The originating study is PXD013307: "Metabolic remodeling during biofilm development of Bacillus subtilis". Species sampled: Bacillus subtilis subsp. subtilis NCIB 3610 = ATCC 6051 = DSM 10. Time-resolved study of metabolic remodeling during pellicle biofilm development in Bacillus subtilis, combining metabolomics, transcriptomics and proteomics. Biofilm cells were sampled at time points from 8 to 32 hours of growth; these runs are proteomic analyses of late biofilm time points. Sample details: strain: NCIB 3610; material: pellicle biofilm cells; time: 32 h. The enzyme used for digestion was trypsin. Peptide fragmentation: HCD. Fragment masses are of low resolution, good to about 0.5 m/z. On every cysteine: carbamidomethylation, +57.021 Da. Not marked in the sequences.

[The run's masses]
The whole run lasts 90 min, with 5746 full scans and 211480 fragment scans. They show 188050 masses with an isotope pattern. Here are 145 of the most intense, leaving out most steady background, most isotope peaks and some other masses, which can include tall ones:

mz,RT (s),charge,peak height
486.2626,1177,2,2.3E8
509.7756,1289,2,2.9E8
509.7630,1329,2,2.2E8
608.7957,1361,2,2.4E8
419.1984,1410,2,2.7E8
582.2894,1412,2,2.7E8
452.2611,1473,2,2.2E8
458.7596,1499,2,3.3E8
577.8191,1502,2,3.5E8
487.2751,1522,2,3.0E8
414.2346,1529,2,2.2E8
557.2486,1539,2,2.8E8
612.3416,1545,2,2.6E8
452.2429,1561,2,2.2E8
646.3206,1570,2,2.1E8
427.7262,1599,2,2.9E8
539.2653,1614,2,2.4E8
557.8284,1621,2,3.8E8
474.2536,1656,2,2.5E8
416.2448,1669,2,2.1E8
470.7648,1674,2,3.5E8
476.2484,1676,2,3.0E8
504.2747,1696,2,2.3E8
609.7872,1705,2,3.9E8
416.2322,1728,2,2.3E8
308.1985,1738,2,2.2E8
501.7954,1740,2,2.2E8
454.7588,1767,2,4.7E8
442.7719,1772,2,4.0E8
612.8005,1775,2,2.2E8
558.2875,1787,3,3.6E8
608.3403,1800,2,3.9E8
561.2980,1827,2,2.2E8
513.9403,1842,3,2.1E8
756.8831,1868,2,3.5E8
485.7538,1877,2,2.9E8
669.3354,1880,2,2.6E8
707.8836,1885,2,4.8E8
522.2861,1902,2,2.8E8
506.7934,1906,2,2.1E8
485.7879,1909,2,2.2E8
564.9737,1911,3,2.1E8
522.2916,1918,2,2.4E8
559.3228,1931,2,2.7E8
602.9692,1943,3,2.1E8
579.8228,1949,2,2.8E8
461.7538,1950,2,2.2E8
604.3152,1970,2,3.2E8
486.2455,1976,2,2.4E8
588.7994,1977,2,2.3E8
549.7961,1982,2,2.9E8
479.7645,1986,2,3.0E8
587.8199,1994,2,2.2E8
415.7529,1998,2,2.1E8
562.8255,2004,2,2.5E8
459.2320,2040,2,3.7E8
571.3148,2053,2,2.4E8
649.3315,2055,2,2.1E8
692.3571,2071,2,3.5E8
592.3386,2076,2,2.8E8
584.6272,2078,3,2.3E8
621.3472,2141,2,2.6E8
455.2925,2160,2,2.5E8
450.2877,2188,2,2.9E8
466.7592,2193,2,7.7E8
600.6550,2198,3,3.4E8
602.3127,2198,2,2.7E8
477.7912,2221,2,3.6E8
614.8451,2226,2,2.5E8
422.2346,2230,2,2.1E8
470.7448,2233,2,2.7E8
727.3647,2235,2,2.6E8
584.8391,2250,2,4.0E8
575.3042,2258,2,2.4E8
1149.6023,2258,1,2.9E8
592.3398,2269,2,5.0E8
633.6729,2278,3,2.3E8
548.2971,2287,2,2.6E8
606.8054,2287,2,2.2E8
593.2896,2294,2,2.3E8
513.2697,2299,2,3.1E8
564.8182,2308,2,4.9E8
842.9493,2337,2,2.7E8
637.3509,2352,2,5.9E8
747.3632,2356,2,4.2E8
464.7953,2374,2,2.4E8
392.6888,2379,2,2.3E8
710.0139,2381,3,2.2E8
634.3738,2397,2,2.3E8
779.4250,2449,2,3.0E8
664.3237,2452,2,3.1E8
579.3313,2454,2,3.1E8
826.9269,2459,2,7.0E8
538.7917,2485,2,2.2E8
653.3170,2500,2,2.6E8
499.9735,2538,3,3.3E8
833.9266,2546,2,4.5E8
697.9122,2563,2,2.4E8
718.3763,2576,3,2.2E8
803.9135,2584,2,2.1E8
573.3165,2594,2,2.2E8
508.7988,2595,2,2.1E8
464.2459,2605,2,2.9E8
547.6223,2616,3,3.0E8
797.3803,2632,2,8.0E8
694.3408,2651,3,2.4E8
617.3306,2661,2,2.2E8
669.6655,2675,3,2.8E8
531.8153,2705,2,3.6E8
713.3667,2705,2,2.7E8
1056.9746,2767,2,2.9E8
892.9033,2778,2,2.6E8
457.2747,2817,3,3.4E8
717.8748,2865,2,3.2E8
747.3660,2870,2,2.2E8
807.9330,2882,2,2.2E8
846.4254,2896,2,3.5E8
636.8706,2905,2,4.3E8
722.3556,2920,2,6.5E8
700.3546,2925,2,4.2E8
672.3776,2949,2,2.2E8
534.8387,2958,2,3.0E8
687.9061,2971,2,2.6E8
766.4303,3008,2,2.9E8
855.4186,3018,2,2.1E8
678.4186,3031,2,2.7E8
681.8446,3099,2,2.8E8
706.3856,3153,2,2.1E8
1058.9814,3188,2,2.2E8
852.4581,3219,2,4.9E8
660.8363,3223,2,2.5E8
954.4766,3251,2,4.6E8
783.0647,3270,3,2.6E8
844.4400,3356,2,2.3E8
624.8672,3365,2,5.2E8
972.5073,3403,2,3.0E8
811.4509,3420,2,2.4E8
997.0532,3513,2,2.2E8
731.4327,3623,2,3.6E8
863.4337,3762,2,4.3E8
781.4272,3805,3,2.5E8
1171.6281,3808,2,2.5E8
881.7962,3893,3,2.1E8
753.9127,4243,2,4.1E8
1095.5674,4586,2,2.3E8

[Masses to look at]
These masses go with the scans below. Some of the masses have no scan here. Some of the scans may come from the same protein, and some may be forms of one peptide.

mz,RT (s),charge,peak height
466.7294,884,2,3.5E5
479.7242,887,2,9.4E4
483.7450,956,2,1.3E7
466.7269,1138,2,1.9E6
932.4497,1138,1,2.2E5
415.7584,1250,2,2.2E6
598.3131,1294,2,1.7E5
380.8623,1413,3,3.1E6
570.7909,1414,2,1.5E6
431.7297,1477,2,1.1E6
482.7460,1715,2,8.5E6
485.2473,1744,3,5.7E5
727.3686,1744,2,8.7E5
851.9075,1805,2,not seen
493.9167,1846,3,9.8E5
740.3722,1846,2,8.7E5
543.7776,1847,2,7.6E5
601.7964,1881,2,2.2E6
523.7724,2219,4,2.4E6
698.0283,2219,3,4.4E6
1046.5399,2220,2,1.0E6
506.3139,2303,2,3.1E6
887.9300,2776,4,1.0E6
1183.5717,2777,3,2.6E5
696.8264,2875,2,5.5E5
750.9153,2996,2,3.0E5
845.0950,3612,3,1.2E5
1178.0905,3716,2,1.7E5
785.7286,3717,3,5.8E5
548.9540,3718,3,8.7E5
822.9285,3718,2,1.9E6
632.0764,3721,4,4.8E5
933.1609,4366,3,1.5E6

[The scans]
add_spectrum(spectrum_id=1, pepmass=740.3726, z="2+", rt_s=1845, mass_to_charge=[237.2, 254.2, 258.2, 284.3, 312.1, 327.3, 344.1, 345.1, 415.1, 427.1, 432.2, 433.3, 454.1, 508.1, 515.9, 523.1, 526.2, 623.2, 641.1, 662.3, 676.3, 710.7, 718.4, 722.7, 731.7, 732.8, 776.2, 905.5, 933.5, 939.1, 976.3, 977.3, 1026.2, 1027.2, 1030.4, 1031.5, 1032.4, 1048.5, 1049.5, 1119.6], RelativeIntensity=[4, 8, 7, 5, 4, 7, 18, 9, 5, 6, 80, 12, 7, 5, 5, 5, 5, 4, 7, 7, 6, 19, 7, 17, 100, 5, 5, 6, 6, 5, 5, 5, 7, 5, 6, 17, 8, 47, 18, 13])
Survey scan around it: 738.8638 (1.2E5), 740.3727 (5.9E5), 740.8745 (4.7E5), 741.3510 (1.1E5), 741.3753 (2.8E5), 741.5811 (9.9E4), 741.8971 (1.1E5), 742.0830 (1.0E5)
Labelled peaks: [(432.2, "y3"), (662.3, "y11++"), (254.2, "b2"), (454.1, "b4"), (933.5, "b8"), (1048.5, "b9"), (1119.6, "b10"), (344.1, "y2-NH3"), (237.2, "b2-NH3"), (1031.5, "b9-NH3"), (905.5, "a8"), (731.7, "parent-H2O++"), (433.3, "y3 isotope"), (1032.4, "b9-NH3 isotope"), (1049.5, "b9 isotope")]
Top candidate: RPSLSYTQDAWR, 99%
Protein: Dipeptide transport system permease protein DppC (dppC, P26904)

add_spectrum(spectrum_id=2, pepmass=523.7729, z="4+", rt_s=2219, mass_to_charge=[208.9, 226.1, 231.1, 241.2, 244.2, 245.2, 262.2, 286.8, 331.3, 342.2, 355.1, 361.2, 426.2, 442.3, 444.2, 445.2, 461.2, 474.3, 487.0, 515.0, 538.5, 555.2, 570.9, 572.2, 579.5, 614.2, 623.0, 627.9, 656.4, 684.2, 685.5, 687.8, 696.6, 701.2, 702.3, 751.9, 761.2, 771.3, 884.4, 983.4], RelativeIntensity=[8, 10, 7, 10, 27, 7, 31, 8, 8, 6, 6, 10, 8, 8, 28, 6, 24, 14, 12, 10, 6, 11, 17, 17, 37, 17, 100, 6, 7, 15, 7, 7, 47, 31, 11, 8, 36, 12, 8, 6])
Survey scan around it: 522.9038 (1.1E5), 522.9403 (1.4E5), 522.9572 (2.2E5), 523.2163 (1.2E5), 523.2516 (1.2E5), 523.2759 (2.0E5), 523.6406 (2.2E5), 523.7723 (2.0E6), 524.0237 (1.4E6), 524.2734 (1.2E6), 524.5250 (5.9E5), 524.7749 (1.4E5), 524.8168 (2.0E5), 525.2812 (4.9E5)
Labelled peaks: [(262.2, "y2"), (361.2, "y3"), (474.3, "y4"), (487.0, "y8++"), (579.5, "y10++"), (623.0, "y11++"), (696.6, "y12++"), (761.2, "y13++"), (244.2, "b2"), (331.3, "b3"), (444.2, "b4"), (286.8, "b5++"), (701.2, "b6"), (226.1, "b2-H2O"), (426.2, "b4-H2O"), (555.2, "b5-NH3"), (572.2, "b5 or y5-NH3"), (684.2, "b6-NH3 or y6-H2O"), (445.2, "b4 isotope")]
Top candidate: KDSLQEFSNANRLDLVDK, 99%
Protein: Uncharacterized protein YqeY (yqeY, P54464)

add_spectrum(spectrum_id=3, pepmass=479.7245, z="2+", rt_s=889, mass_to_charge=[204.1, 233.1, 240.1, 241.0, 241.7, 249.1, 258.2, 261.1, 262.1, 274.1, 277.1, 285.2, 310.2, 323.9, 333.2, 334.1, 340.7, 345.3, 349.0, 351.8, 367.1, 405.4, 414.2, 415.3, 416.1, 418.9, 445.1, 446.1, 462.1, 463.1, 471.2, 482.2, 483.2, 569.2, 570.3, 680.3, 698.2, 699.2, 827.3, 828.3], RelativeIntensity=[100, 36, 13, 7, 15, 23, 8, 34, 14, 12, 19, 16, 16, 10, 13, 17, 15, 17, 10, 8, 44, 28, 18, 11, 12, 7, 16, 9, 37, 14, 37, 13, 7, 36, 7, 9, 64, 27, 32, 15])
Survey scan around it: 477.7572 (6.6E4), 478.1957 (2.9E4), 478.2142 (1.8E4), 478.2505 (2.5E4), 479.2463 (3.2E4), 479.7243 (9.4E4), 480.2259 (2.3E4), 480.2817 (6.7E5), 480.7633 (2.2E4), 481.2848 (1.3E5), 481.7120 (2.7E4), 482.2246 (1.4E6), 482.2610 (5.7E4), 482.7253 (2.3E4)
Labelled peaks: [(274.1, "y2"), (482.2, "y4"), (241.7, "y4++"), (569.2, "y5"), (285.2, "y5++"), (698.2, "y6"), (827.3, "y7"), (414.2, "y7++"), (261.1, "b2"), (680.3, "y6-H2O"), (233.1, "a2"), (471.2, "parent-H2O++"), (570.3, "y5 isotope"), (699.2, "y6 isotope"), (828.3, "y7 isotope")]
Top candidate: MEESHAVR, 99%
Protein: Uncharacterized protein YugE (yugE, O05234)

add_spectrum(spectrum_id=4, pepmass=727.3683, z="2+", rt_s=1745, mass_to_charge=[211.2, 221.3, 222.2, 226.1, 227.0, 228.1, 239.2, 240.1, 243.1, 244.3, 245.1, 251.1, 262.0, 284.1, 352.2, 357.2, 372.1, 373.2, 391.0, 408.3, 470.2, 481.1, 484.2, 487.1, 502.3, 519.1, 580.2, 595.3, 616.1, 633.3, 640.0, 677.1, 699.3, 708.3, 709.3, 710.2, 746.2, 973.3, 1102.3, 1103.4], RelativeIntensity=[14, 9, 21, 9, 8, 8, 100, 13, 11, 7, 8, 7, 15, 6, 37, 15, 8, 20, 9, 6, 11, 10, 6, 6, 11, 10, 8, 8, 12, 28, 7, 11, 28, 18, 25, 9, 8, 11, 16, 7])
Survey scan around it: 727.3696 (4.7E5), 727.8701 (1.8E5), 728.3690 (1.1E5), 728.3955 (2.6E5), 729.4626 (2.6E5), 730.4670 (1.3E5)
Labelled peaks: [(262.0, "y2"), (391.0, "y3"), (519.1, "y4"), (633.3, "y5"), (746.2, "y6"), (973.3, "y8"), (487.1, "y8++"), (1102.3, "y9"), (677.1, "y11++"), (239.2, "b2"), (352.2, "b3"), (481.1, "b4"), (595.3, "b5"), (708.3, "b6"), (245.1, "y2-NH3"), (616.1, "y5-NH3"), (1103.4, "y9 isotope")]
Top candidate: THLENLINQEDK, 99%
Protein: RNA polymerase sigma-54 factor (sigL, P24219)

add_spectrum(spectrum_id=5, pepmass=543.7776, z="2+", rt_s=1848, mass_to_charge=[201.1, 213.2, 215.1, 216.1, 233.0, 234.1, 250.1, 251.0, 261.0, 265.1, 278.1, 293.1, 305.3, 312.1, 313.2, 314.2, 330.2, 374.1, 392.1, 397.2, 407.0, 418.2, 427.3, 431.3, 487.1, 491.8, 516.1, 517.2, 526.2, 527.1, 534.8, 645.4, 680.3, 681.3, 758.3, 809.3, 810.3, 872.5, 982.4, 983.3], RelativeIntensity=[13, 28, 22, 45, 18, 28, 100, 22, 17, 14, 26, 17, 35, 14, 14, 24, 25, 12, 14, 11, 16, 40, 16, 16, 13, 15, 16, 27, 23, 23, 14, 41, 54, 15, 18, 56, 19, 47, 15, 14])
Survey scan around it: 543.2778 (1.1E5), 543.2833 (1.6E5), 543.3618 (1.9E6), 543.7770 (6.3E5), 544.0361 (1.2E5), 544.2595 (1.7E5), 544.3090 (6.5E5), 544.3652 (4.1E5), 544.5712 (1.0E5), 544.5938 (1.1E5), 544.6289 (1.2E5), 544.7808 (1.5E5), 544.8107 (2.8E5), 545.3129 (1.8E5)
Labelled peaks: [(234.1, "y2"), (305.3, "y3"), (418.2, "y4"), (517.2, "y5"), (680.3, "y6"), (809.3, "y7"), (278.1, "b2"), (407.0, "b3"), (261.0, "b2-NH3"), (250.1, "a2"), (534.8, "parent-H2O++"), (681.3, "y6 isotope"), (810.3, "y7 isotope")]
Top candidate: NYEYVLASK, 99%
Protein: Dipeptide transport system permease protein DppC (dppC, P26904)

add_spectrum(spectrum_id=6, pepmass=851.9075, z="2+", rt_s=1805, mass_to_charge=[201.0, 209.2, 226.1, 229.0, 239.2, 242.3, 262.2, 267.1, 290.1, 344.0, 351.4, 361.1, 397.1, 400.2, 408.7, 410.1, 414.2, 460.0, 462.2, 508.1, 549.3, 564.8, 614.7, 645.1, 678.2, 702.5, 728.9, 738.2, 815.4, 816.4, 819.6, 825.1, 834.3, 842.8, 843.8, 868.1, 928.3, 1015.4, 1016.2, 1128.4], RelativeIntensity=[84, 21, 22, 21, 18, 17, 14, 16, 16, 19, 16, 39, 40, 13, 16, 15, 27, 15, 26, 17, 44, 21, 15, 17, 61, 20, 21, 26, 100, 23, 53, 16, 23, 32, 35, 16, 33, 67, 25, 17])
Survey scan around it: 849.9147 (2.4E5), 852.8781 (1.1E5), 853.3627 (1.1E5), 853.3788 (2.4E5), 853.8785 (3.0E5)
Labelled peaks: [(262.2, "y2"), (361.1, "y3"), (462.2, "y4"), (549.3, "y5"), (678.2, "y6"), (815.4, "y7"), (928.3, "y8"), (1015.4, "y9"), (508.1, "y9++"), (1128.4, "y10"), (564.8, "y10++"), (645.1, "y11++"), (702.5, "y12++"), (738.2, "y13++"), (229.0, "b2"), (344.0, "y3-NH3"), (728.9, "y13-H2O++"), (397.1, "b4-H2O"), (201.0, "a2"), (842.8, "parent-H2O++"), (843.8, "parent-NH3++"), (816.4, "y7 isotope"), (1016.2, "y9 isotope")]
Top candidate: EVADCLSLHESTVSR, 99%
Protein: RNA polymerase sigma-54 factor (sigL, P24219)

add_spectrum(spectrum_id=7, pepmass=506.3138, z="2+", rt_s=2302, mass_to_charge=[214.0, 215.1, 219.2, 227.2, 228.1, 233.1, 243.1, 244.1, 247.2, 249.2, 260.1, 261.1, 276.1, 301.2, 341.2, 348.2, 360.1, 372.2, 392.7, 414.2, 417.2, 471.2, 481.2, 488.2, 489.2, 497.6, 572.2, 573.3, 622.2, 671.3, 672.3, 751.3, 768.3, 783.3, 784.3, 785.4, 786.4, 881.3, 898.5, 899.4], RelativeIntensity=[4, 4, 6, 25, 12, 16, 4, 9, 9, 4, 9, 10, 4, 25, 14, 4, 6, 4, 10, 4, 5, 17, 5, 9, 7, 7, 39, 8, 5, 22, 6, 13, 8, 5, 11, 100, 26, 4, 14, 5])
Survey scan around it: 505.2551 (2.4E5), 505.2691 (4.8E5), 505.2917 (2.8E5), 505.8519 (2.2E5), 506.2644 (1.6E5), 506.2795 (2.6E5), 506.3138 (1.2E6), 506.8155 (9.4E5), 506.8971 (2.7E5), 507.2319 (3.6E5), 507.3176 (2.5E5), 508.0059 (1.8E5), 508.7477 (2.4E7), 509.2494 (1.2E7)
Labelled peaks: [(244.1, "y2"), (301.2, "y3"), (414.2, "y4"), (471.2, "y5"), (572.2, "y6"), (671.3, "y7"), (785.4, "y8"), (898.5, "y9"), (227.2, "b2"), (341.2, "b3"), (751.3, "b8-NH3"), (768.3, "b8 or y8-NH3"), (573.3, "y6 isotope"), (672.3, "y7 isotope"), (786.4, "y8 isotope"), (899.4, "y9 isotope")]
Top candidate: LLNVTGIGPK, 99%
Protein: Holliday junction branch migration complex subunit RuvA (ruvA, O05392)

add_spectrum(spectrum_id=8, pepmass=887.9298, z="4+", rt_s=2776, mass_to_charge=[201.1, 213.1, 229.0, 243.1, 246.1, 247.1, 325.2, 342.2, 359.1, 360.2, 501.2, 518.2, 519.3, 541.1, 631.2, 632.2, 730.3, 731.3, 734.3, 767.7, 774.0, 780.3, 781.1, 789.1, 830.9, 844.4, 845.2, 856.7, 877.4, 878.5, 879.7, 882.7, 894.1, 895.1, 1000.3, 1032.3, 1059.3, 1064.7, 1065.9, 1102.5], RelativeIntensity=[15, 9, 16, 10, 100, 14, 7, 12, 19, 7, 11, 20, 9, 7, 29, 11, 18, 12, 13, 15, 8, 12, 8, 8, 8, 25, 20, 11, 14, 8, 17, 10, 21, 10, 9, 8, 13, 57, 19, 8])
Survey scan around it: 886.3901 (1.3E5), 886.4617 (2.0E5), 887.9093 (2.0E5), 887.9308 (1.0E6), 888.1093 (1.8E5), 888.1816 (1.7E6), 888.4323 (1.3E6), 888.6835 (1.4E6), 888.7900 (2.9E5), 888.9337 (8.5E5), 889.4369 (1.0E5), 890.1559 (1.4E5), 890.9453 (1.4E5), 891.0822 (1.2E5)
Labelled peaks: [(518.2, "y4"), (631.2, "y5"), (730.3, "y6"), (877.4, "y7"), (789.1, "y19+++"), (246.1, "b2"), (359.1, "b3"), (501.2, "y4-NH3"), (229.0, "b2-NH3"), (1064.7, "b18-NH3++ or y26+++"), (519.3, "y4 isotope"), (632.2, "y5 isotope"), (878.5, "y7 isotope")]
Top candidate: MNLPVQTDERQPEQHNQVPDEWFVLNQEK, 90%
Protein: Dipeptide transport system permease protein DppC (dppC, P26904)

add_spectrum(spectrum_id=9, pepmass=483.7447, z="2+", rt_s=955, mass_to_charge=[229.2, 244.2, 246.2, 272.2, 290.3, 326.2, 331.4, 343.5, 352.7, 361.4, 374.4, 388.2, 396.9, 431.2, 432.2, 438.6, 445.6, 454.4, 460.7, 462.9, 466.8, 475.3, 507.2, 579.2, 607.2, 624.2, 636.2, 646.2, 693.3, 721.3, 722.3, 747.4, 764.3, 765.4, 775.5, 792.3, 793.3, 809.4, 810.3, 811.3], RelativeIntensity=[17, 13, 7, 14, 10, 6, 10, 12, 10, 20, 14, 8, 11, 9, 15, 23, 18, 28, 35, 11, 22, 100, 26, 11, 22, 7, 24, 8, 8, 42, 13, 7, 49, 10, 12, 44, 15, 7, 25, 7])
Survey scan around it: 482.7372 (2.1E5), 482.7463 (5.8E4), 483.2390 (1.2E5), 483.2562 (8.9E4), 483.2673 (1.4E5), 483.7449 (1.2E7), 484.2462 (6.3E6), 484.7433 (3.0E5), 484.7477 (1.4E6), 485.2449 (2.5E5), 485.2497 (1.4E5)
Labelled peaks: [(331.4, "y2"), (607.2, "y4"), (229.2, "b2"), (507.2, "b4"), (636.2, "b5"), (792.3, "b6"), (793.3, "b6 isotope")]
Top candidate: LDMFERR, 40%; else other, 60%
Protein: Phage-like element PBSX protein XkdA (xkdA, P39780), if the peptide is right

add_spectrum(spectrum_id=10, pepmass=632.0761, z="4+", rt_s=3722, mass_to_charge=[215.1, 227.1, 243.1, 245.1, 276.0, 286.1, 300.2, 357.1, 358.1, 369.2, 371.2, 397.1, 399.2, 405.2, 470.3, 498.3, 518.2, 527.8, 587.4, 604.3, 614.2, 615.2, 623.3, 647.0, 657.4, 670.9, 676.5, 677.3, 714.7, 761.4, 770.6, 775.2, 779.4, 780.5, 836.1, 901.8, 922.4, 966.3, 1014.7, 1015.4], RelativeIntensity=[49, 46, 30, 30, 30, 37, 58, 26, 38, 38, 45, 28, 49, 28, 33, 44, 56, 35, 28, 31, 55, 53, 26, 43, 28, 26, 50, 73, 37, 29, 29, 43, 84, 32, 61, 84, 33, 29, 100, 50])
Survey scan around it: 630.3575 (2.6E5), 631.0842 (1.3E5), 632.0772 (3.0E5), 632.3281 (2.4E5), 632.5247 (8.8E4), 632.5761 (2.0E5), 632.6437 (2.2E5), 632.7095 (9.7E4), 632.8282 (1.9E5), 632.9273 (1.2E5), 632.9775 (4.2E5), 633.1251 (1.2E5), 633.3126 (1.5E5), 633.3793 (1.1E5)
Labelled peaks: [(276.0, "y2"), (714.7, "y11++"), (779.4, "y12++"), (836.1, "y13++"), (901.8, "y14++"), (966.3, "y15++"), (1014.7, "y16++"), (300.2, "b3"), (399.2, "b4"), (498.3, "b5"), (657.4, "y5-NH3"), (770.6, "y12-H2O++"), (670.9, "y16-H2O+++")]
Top candidate: LADVVPEMIENLFNHEERLEK, 99%
Protein: Holliday junction branch migration complex subunit RuvA (ruvA, O05392)

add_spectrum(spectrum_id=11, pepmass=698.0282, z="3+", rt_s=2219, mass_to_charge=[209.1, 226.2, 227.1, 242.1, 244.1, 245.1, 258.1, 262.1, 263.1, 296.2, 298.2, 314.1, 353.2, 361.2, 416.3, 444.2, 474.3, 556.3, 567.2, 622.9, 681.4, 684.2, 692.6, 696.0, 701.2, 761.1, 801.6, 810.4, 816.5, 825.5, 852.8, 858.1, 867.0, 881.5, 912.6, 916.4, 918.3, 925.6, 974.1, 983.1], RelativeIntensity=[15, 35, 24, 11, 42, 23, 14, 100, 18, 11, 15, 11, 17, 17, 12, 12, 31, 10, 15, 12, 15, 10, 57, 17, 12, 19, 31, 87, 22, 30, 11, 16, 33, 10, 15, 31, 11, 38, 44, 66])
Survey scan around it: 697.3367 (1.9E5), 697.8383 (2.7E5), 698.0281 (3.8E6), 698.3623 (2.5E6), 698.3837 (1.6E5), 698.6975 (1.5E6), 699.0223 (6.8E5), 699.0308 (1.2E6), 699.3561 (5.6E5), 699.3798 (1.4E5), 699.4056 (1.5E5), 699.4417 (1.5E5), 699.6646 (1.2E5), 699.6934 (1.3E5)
The same neutral mass as scan 2, in a different charge state and at about the same time. Recurring here: that scan's b2, b4, b6, y2, y3, y4, y11++ and y13++.
Labelled peaks: [(262.1, "y2"), (361.2, "y3"), (474.3, "y4"), (622.9, "y11++"), (761.1, "y13++"), (881.5, "y15++"), (244.1, "b2"), (444.2, "b4"), (701.2, "b6"), (696.0, "b12++"), (810.4, "b14++"), (916.4, "b16++"), (226.2, "b2-H2O"), (314.1, "b3-NH3"), (918.3, "b8-NH3")]
Top candidate: KDSLQEFSNANRLDLVDK, 99%
Protein: Uncharacterized protein YqeY (yqeY, P54464)

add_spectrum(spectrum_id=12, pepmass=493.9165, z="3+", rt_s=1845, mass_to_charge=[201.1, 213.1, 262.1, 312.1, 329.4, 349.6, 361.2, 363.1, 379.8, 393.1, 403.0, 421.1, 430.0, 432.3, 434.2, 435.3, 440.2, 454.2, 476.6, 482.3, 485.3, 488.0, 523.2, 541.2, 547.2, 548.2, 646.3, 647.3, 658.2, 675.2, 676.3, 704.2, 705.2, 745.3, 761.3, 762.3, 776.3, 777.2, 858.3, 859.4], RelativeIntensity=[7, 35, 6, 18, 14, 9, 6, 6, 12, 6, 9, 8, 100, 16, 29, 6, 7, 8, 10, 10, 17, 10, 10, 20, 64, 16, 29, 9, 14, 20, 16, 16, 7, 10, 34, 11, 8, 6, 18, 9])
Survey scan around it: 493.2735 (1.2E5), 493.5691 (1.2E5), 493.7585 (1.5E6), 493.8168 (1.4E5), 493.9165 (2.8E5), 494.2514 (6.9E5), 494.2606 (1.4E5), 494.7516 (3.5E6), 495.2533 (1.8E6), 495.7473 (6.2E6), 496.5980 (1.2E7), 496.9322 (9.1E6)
Labelled peaks: [(361.2, "y2"), (432.3, "y3"), (547.2, "y4"), (675.2, "y5"), (776.3, "y6"), (454.2, "b4"), (541.2, "b5"), (704.2, "b6"), (403.0, "b7++"), (658.2, "y5-NH3"), (523.2, "b5-H2O"), (488.0, "parent-H2O+++"), (548.2, "y4 isotope"), (705.2, "b6 isotope")]
Top candidate: RPSLSYTQDAWR, 99%
Protein: Dipeptide transport system permease protein DppC (dppC, P26904)

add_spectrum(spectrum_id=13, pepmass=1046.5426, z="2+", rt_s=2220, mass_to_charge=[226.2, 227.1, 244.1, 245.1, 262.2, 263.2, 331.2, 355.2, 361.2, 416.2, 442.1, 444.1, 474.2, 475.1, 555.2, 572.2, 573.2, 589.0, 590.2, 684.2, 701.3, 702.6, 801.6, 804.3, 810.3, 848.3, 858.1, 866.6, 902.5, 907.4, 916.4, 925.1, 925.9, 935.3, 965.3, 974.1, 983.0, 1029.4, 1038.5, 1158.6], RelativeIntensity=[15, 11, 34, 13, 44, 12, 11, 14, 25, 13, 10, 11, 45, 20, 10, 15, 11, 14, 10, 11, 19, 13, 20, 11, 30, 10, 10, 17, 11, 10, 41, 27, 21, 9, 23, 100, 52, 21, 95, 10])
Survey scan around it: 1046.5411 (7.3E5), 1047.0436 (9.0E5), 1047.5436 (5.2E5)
The same neutral mass as scan 11, at another charge and at about the same time. The peaks in common include that scan's b2, b4, b6, y2, y3 and y4.
Labelled peaks: [(262.2, "y2"), (361.2, "y3"), (474.2, "y4"), (589.0, "y5"), (702.6, "y6"), (925.1, "y16++"), (983.0, "y17++"), (244.1, "b2"), (331.2, "b3"), (444.1, "b4"), (701.3, "b6"), (848.3, "b7"), (935.3, "b8"), (866.6, "b15++"), (226.2, "b2-H2O"), (555.2, "b5-NH3"), (684.2, "b6-NH3"), (416.2, "a4"), (907.4, "a8"), (572.2, "b5 or y5-NH3"), (916.4, "b16++ or y16-H2O++"), (1038.5, "parent-NH3++")]
Top candidate: KDSLQEFSNANRLDLVDK, 99%
Protein: Uncharacterized protein YqeY (yqeY, P54464)

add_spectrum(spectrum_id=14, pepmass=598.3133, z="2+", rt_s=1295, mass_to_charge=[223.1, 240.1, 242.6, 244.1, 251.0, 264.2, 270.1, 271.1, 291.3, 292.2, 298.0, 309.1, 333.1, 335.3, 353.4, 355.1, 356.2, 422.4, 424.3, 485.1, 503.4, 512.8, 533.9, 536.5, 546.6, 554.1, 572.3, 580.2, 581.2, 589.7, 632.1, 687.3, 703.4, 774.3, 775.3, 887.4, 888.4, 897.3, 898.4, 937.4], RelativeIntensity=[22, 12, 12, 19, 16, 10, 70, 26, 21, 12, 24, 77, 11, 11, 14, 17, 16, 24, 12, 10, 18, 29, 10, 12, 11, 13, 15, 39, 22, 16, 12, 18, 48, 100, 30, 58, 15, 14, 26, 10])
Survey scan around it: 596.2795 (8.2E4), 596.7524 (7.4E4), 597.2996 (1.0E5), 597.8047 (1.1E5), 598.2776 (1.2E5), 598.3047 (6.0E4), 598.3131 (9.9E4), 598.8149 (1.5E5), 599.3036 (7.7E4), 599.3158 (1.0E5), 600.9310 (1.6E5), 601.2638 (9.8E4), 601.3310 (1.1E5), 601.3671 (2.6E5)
Labelled peaks: [(503.4, "y4"), (632.1, "y5"), (703.4, "y6"), (774.3, "y7"), (887.4, "y8"), (512.8, "y9++"), (309.1, "b3"), (422.4, "b4"), (775.3, "y7 isotope"), (888.4, "y8 isotope")]
Top candidate: NGHIAAELNTR, 99%
Protein: RNA polymerase sigma-54 factor (sigL, P24219)

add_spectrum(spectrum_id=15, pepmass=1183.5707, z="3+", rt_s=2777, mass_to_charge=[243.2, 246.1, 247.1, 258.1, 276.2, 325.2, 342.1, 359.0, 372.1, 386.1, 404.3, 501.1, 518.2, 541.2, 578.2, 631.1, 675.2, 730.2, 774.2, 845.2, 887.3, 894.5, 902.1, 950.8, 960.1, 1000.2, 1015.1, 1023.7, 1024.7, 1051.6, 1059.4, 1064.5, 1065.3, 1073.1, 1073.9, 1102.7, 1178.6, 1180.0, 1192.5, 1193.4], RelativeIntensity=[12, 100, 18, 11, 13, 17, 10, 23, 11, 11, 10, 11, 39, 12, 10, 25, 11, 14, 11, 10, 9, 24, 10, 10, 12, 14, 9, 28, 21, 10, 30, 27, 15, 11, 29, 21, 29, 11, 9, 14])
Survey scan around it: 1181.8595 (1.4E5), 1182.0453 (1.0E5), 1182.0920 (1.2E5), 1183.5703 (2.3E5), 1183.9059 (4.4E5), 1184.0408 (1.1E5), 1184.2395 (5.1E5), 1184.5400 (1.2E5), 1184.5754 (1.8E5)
Same neutral mass as scan 8, at another charge and at about the same time. Recurring here: that scan's b2, b3, y4, y5 and y6.
Labelled peaks: [(276.2, "y2"), (404.3, "y3"), (518.2, "y4"), (631.1, "y5"), (730.2, "y6"), (1192.5, "y9"), (246.1, "b2"), (359.0, "b3"), (1023.7, "b17++"), (1073.1, "b18++"), (258.1, "y2-H2O"), (386.1, "y3-H2O"), (501.1, "y4-NH3"), (342.1, "b3-NH3 or b6++")]
Top candidate: MNLPVQTDERQPEQHNQVPDEWFVLNQEK, 90%
Protein: Dipeptide transport system permease protein DppC (dppC, P26904)

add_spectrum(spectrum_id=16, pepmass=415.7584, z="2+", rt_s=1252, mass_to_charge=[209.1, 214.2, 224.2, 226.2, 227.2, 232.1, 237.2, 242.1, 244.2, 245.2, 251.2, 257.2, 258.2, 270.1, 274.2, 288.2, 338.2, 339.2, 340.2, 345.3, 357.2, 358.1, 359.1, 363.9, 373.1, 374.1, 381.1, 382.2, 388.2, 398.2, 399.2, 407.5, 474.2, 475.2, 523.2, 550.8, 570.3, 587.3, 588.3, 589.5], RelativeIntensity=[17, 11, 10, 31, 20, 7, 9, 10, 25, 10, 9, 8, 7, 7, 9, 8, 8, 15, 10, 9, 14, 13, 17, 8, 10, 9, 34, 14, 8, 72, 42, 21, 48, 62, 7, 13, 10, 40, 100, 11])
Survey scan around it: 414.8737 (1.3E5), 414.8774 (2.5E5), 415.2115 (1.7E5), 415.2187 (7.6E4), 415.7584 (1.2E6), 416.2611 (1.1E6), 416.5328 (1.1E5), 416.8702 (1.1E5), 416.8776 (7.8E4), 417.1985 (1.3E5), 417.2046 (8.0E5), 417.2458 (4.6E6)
Labelled peaks: [(274.2, "y2"), (373.1, "y3"), (474.2, "y4"), (587.3, "y5"), (244.2, "b2"), (357.2, "b3"), (257.2, "y2-NH3"), (570.3, "y5-NH3"), (226.2, "b2-H2O"), (339.2, "b3-H2O")]
Top candidate: DKLTVVR, 99%
Protein: Uncharacterized protein YqeY (yqeY, P54464)

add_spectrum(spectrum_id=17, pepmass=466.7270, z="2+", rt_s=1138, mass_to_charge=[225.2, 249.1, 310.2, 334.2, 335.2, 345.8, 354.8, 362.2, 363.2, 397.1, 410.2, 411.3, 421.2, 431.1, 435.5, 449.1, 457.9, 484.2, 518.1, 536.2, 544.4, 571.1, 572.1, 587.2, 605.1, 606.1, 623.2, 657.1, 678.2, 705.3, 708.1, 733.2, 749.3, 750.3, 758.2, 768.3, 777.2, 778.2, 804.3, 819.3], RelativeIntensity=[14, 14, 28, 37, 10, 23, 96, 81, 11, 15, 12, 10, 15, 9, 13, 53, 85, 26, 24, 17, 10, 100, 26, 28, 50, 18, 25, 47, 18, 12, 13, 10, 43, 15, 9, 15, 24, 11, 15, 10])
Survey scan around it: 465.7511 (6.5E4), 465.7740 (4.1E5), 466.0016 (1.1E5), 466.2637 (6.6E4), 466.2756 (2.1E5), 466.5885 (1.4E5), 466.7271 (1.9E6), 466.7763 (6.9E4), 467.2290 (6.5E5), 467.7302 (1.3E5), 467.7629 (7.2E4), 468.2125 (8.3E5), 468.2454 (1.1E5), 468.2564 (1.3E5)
Labelled peaks: [(310.2, "y2"), (397.1, "y3"), (484.2, "y4"), (571.1, "y5"), (708.1, "y6"), (354.8, "y6++"), (225.2, "b2"), (362.2, "b3"), (449.1, "b4"), (536.2, "b5"), (623.2, "b6"), (431.1, "b4-H2O"), (518.1, "b5-H2O"), (605.1, "b6-H2O"), (768.3, "b7-H2O"), (334.2, "a3"), (457.9, "parent-H2O++"), (363.2, "b3 isotope"), (572.1, "y5 isotope"), (606.1, "b6-H2O isotope")]
Top candidate: [Gln->pyro-Glu]-QLHSSSYK, 99%
Protein: Ferric uptake regulation protein (fur, P54574)

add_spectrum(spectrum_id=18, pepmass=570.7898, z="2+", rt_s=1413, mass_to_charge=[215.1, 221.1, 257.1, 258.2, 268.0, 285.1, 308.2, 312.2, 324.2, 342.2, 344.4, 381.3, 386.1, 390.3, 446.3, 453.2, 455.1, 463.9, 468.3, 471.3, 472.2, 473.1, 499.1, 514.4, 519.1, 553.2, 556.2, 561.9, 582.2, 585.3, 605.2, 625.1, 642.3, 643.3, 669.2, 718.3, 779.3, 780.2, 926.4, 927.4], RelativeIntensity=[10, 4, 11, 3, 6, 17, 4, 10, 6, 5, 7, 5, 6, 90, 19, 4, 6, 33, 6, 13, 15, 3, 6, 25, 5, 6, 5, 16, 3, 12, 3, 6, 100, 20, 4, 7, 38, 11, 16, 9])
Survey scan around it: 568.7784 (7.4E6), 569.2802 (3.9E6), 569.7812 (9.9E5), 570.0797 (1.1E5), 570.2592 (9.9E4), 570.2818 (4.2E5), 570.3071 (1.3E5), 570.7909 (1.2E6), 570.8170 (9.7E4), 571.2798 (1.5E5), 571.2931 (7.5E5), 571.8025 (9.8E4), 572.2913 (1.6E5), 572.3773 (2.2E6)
Labelled peaks: [(312.2, "y2"), (472.2, "y3"), (585.3, "y4"), (642.3, "y5"), (779.3, "y6"), (390.3, "y6++"), (926.4, "y7"), (463.9, "y7++"), (514.4, "y8++"), (215.1, "b2"), (499.1, "b4"), (556.2, "b5"), (669.2, "b6"), (455.1, "y3-NH3"), (471.3, "a4"), (561.9, "parent-H2O++"), (473.1, "y3 isotope"), (643.3, "y5 isotope"), (780.2, "y6 isotope"), (927.4, "y7 isotope")]
Top candidate: LTFHGICHR, 99%
Protein: Ferric uptake regulation protein (fur, P54574)

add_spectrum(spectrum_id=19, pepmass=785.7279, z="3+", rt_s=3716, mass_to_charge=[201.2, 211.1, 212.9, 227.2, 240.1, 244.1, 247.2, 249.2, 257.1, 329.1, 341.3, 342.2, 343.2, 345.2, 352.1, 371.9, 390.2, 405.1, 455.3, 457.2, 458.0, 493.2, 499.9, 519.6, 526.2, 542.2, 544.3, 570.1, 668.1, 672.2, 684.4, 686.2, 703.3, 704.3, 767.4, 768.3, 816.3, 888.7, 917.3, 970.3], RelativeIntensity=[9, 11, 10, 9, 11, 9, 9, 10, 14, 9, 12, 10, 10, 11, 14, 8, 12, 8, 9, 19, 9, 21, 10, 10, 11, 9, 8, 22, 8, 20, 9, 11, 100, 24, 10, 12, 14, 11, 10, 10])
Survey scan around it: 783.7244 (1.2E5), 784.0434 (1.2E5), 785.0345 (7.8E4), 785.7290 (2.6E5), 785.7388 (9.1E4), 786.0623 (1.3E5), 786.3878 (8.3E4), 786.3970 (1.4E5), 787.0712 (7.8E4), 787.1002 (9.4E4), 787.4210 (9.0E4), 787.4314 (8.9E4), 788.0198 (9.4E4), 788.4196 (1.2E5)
Labelled peaks: [(493.2, "y4"), (247.2, "y4++"), (703.3, "y6"), (352.1, "y6++"), (816.3, "y7"), (917.3, "y8"), (329.1, "b3"), (457.2, "b4"), (570.1, "b5"), (686.2, "y6-NH3"), (704.3, "y6 isotope")]
Top candidate: SIQQIFETSFEQTLPIASCR, 90%
Protein: Uncharacterized protein YugE (yugE, O05234)

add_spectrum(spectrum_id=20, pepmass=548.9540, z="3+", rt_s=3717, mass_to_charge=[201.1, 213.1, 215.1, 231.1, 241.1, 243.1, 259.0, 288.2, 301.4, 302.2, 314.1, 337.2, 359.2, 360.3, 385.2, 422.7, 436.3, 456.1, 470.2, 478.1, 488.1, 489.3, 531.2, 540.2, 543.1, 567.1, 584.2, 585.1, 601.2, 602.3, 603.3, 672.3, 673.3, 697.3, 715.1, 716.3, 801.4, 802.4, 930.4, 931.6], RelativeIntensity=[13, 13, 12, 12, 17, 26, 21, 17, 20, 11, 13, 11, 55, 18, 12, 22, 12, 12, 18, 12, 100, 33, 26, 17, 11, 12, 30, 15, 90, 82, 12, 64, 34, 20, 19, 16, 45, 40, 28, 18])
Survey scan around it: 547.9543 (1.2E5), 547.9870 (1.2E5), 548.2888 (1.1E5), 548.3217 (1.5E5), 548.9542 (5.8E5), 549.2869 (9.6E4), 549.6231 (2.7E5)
Labelled peaks: [(288.2, "y2"), (359.2, "y3"), (488.1, "y4"), (601.2, "y5"), (672.3, "y6"), (801.4, "y7"), (930.4, "y8"), (531.2, "b5"), (715.1, "b7"), (422.7, "b8++"), (470.2, "y4-H2O"), (213.1, "b2-NH3"), (697.3, "b7-H2O"), (584.2, "b6-H2O or y5-NH3"), (543.1, "parent-H2O+++"), (360.3, "y3 isotope"), (489.3, "y4 isotope"), (673.3, "y6 isotope"), (931.6, "y8 isotope")]
Top candidate: QTAETALEEALEALR, 99%
Protein: Holliday junction branch migration complex subunit RuvA (ruvA, O05392)

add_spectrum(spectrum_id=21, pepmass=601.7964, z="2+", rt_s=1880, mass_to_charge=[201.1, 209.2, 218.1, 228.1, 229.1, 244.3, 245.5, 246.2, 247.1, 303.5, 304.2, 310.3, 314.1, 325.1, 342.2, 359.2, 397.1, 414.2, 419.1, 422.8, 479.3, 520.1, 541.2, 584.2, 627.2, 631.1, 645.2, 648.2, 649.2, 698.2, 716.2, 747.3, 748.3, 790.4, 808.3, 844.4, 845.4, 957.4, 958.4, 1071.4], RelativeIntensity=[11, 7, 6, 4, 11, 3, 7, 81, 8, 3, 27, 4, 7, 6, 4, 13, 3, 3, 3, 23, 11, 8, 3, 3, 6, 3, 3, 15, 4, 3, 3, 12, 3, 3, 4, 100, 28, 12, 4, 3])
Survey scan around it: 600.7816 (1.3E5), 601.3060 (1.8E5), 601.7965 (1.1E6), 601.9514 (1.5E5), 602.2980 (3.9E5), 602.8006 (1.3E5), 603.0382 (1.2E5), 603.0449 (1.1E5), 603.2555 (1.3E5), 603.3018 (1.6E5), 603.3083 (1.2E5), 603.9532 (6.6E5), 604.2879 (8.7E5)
Labelled peaks: [(304.2, "y2"), (419.1, "y3"), (520.1, "y4"), (648.2, "y5"), (747.3, "y6"), (844.4, "y7"), (422.8, "y7++"), (957.4, "y8"), (479.3, "y8++"), (1071.4, "y9"), (246.2, "b2"), (359.2, "b3"), (631.1, "y5-NH3"), (228.1, "b2-H2O"), (229.1, "b2-NH3"), (342.2, "b3-NH3"), (218.1, "a2"), (649.2, "y5 isotope"), (748.3, "y6 isotope"), (845.4, "y7 isotope"), (958.4, "y8 isotope")]
Top candidate: MNLPVQTDER, 99%
Protein: Dipeptide transport system permease protein DppC (dppC, P26904)

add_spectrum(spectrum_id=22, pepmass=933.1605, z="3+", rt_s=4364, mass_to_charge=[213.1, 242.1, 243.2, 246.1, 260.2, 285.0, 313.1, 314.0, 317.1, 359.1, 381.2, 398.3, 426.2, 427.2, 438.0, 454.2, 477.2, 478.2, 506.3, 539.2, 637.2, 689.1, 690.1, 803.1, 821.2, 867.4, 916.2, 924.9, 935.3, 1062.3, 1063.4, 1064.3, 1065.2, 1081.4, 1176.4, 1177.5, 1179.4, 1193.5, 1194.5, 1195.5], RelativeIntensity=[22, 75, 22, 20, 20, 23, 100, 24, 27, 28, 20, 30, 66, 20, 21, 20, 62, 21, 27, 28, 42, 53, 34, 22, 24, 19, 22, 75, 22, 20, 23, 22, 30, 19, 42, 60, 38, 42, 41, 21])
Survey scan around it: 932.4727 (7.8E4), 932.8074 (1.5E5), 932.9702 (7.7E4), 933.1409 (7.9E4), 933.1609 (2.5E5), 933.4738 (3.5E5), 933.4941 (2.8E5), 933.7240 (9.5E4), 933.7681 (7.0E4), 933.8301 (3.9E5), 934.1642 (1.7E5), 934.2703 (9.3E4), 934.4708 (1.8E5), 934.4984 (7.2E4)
Labelled peaks: [(246.1, "y2"), (359.1, "y3"), (506.3, "y4"), (821.2, "y7"), (1193.5, "y10"), (242.1, "b3"), (313.1, "b4"), (426.2, "b5"), (539.2, "b6"), (1179.4, "b14"), (803.1, "b18++"), (867.4, "b19++"), (924.9, "b20++"), (1062.3, "b13-H2O"), (285.0, "a4"), (398.3, "a5"), (427.2, "b5 isotope")]
Top candidate: GALAILGSGDPGAVIQAIENEDEAFLVK, 90%
Protein: Holliday junction branch migration complex subunit RuvA (ruvA, O05392)

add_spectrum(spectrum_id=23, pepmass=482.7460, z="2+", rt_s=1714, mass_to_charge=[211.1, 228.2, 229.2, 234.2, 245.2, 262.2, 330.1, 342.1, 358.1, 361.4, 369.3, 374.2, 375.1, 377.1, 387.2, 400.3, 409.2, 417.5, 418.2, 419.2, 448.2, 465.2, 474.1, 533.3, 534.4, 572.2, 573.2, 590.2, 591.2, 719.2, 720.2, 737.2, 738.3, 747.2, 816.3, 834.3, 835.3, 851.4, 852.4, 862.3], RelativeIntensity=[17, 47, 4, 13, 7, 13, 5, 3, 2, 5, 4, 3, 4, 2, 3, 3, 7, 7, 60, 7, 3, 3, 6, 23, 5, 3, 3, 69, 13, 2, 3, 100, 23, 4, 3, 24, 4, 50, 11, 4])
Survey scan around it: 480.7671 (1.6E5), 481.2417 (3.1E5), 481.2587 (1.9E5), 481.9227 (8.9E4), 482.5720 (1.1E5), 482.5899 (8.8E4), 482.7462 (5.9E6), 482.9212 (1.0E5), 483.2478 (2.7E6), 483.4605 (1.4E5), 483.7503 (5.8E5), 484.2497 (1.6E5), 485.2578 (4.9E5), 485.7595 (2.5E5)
Labelled peaks: [(262.2, "y2"), (361.4, "y3"), (418.2, "y4"), (533.3, "y5"), (590.2, "y6"), (737.2, "y7"), (369.3, "y7++"), (851.4, "y8"), (228.2, "b2"), (375.1, "b3"), (245.2, "y2-NH3"), (400.3, "y4-H2O"), (572.2, "y6-H2O"), (573.2, "y6-NH3"), (719.2, "y7-H2O"), (720.2, "y7-NH3"), (834.3, "y8-NH3"), (211.1, "b2-NH3"), (358.1, "b3-NH3"), (419.2, "y4 isotope"), (534.4, "y5 isotope"), (591.2, "y6 isotope"), (738.3, "y7 isotope"), (835.3, "y8-NH3 isotope"), (852.4, "y8 isotope")]
Top candidate: INFGDGVSR, 99%
Protein: Ferric uptake regulation protein (fur, P54574)

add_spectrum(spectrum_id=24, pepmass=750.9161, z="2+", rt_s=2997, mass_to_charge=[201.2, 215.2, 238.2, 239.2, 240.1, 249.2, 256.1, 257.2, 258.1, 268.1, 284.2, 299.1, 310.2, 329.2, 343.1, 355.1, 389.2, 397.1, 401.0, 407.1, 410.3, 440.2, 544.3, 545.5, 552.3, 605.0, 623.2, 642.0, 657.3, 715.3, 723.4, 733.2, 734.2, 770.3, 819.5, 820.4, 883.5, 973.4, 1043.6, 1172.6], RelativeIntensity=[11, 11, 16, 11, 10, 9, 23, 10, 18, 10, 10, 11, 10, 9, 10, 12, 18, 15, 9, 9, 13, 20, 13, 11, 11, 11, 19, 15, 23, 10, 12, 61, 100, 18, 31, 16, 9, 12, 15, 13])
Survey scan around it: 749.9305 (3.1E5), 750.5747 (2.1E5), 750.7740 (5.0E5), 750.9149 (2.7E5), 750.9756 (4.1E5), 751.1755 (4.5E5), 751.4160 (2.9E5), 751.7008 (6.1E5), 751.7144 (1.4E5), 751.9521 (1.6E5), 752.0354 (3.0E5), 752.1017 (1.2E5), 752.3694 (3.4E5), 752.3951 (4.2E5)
Labelled peaks: [(544.3, "y4"), (657.3, "y5"), (770.3, "y6"), (883.5, "y7"), (1043.6, "y8"), (1172.6, "y9"), (201.2, "b2"), (329.2, "b3"), (440.2, "b4-H2O")]
Top candidate: SLQECILLQLQR, 99%
Protein: RNA polymerase sigma-54 factor (sigL, P24219)

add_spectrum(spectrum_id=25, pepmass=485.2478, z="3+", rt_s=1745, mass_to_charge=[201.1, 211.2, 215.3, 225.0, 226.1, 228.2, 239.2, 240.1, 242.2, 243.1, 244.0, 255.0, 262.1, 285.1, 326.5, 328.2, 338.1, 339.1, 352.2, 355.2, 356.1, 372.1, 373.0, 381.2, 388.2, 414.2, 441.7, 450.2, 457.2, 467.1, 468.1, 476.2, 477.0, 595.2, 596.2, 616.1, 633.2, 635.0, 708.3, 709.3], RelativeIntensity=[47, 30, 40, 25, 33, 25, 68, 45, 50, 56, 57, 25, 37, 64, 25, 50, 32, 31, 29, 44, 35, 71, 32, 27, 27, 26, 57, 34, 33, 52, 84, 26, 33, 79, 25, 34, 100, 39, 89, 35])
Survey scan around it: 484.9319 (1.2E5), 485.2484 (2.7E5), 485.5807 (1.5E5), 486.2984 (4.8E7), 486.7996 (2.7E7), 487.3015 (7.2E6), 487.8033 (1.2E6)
The same neutral mass as scan 4, in a different charge state and at about the same time. The peaks in common include scan 4's b2, b3, b5, b6, y2 and y5.
Labelled peaks: [(262.1, "y2"), (633.2, "y5"), (239.2, "b2"), (352.2, "b3"), (595.2, "b5"), (708.3, "b6"), (355.2, "b6++"), (468.1, "b8++"), (596.2, "b5 isotope"), (709.3, "b6 isotope")]
Top candidate: THLENLINQEDK, 99%
Protein: RNA polymerase sigma-54 factor (sigL, P24219)

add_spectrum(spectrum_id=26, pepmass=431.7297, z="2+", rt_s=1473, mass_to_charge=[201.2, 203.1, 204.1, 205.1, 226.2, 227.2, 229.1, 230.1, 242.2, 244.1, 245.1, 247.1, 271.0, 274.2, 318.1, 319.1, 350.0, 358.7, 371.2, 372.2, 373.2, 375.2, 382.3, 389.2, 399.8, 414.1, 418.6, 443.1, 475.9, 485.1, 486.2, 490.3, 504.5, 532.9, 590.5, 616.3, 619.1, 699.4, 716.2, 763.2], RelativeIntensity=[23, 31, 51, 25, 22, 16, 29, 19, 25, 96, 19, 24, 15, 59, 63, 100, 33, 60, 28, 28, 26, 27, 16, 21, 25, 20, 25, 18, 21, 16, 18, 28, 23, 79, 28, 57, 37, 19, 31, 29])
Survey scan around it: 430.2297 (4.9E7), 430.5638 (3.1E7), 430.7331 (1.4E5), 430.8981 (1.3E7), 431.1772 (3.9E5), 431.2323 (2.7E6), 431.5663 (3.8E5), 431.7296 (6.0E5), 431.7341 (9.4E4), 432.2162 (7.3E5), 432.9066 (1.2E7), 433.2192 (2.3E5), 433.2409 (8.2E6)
Labelled peaks: [(244.1, "y2"), (616.3, "y6"), (763.2, "y7"), (382.3, "y7++"), (247.1, "b2"), (619.1, "b6"), (716.2, "b7"), (226.2, "y2-H2O"), (229.1, "b2-H2O"), (375.2, "y3 or b4")]
Top candidate: VM[Oxidation]GAIMPK, 99%
Protein: Uncharacterized protein YqeY (yqeY, P54464)

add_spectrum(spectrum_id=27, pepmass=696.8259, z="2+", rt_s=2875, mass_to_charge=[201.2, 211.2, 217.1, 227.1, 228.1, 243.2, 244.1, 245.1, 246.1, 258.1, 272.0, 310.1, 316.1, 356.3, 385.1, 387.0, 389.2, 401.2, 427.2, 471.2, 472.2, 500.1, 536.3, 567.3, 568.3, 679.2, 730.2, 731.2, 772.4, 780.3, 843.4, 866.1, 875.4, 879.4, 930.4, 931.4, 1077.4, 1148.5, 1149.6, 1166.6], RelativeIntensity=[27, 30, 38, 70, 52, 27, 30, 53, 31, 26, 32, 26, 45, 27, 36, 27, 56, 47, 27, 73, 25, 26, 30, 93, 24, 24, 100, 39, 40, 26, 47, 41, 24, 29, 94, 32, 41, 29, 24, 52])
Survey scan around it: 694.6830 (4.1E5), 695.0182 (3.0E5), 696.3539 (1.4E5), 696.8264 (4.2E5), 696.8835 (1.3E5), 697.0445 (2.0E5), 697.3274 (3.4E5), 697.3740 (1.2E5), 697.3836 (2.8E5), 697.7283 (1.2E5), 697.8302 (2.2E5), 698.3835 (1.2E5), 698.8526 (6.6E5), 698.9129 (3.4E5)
Labelled peaks: [(567.3, "y5"), (730.2, "y6"), (843.4, "y7"), (930.4, "y8"), (1077.4, "y9"), (1148.5, "y10"), (245.1, "b2"), (316.1, "b3"), (258.1, "y2-H2O"), (217.1, "a2"), (568.3, "y5 isotope"), (731.2, "y6 isotope"), (931.4, "y8 isotope"), (1149.6, "y10 isotope")]
Top candidate: EDAFSLYGFSTR, 99%
Protein: Holliday junction branch migration complex subunit RuvA (ruvA, O05392)

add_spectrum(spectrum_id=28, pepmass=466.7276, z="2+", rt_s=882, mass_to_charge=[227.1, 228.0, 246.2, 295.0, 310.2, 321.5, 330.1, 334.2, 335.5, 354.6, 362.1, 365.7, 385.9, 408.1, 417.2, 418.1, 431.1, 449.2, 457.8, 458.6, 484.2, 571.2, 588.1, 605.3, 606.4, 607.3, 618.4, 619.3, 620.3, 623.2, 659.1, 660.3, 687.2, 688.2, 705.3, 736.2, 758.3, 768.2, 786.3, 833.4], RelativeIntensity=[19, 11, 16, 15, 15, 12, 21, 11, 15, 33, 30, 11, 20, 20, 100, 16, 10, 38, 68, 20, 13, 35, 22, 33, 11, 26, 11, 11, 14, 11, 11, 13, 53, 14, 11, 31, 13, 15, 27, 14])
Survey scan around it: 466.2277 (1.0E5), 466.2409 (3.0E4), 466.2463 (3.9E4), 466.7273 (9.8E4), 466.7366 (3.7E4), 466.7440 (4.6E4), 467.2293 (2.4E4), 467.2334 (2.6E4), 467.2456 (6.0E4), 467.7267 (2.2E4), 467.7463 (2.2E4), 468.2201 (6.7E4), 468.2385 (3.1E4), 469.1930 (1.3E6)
Same precursor as scan 17, but 4 min earlier. Recurring here: that scan's b3, b4, b6, y2, y4, y5 and y6++.
Labelled peaks: [(310.2, "y2"), (484.2, "y4"), (571.2, "y5"), (354.6, "y6++"), (362.1, "b3"), (449.2, "b4"), (623.2, "b6"), (786.3, "b7"), (431.1, "b4-H2O"), (605.3, "b6-H2O"), (768.2, "b7-H2O"), (334.2, "a3"), (758.3, "a7"), (457.8, "parent-H2O++"), (606.4, "b6-H2O isotope")]
Top candidate: [Gln->pyro-Glu]-QLHSSSYK, 98%
Protein: Ferric uptake regulation protein (fur, P54574)

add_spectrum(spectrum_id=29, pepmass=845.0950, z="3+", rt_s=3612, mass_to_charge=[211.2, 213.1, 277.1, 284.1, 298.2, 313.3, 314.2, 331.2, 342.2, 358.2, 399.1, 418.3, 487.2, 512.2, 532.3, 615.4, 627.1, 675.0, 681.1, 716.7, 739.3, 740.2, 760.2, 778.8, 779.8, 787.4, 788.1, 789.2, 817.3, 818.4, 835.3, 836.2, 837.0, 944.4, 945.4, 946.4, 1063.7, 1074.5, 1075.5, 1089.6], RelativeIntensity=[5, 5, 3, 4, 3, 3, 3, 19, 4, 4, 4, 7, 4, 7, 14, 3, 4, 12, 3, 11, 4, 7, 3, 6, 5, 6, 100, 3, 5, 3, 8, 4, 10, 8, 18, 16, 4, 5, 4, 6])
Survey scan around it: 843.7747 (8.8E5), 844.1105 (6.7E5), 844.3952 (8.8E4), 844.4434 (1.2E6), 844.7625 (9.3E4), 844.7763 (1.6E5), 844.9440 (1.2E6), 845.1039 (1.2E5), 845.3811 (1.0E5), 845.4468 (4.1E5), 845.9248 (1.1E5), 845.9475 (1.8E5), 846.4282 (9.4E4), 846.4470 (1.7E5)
Labelled peaks: no ion series assigned
Top candidate: no peptide assigned

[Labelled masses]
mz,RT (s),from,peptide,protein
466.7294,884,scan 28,[Gln->pyro-Glu]-QLHSSSYK,fur
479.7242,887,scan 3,MEESHAVR,yugE
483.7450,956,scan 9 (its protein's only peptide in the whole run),LDMFERR (only a guess),"xkdA, if the peptide is right (rests on one peptide)"
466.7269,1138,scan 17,[Gln->pyro-Glu]-QLHSSSYK,fur
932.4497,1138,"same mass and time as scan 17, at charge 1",[Gln->pyro-Glu]-QLHSSSYK,fur
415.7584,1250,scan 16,DKLTVVR,yqeY
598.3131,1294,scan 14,NGHIAAELNTR,sigL
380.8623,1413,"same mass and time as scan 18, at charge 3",LTFHGICHR,fur
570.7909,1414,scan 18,LTFHGICHR,fur
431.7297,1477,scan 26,VM[Oxidation]GAIMPK,yqeY
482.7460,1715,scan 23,INFGDGVSR,fur
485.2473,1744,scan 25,THLENLINQEDK,sigL
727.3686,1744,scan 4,THLENLINQEDK,sigL
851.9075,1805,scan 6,EVADCLSLHESTVSR,sigL
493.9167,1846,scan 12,RPSLSYTQDAWR,dppC
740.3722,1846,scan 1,RPSLSYTQDAWR,dppC
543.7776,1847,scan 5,NYEYVLASK,dppC
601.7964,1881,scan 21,MNLPVQTDER,dppC
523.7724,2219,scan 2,KDSLQEFSNANRLDLVDK,yqeY
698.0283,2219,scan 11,KDSLQEFSNANRLDLVDK,yqeY
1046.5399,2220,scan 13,KDSLQEFSNANRLDLVDK,yqeY
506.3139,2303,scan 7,LLNVTGIGPK,ruvA
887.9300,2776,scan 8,MNLPVQTDERQPEQHNQVPDEWFVLNQEK,dppC
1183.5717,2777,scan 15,MNLPVQTDERQPEQHNQVPDEWFVLNQEK,dppC
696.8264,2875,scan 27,EDAFSLYGFSTR,ruvA
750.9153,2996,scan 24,SLQECILLQLQR,sigL
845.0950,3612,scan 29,unknown,-
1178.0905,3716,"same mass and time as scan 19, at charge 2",SIQQIFETSFEQTLPIASCR,yugE
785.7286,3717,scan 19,SIQQIFETSFEQTLPIASCR,yugE
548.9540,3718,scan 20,QTAETALEEALEALR,ruvA
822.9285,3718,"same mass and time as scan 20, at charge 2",QTAETALEEALEALR,ruvA
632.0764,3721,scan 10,LADVVPEMIENLFNHEERLEK,ruvA
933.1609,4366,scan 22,GALAILGSGDPGAVIQAIENEDEAFLVK,ruvA

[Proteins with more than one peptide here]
- Scans 1, 5, 8, 12, 15 and 21: 4 peptides of Dipeptide transport system permease protein DppC (dppC, P26904). These scans cover residues 1-29, 38-49 and 208-216 of its 320 residues.
- Scans 2, 11, 13, 16 and 26: 3 peptides of Uncharacterized protein YqeY (yqeY, P54464). These scans cover residues 21-27, 62-79 and 122-129 of its 148 residues.
- Scans 3 and 19: 2 peptides of Uncharacterized protein YugE (yugE, O05234). These scans cover residues 1-8 and 50-69 of its 86 residues.
- Scans 4, 6, 14, 24 and 25: 4 peptides of RNA polymerase sigma-54 factor (sigL, P24219). These scans cover residues 154-165, 240-250, 327-341 and 380-391 of its 436 residues.
- Scans 7, 10, 20, 22 and 27: 5 peptides of Holliday junction branch migration complex subunit RuvA (ruvA, O05392). These scans cover residues 52-63, 72-109 and 129-164 of its 201 residues.
- Scans 17, 18, 23 and 28: 3 peptides of Ferric uptake regulation protein (fur, P54574). These scans cover residues 11-18, 75-83 and 134-142 of its 149 residues.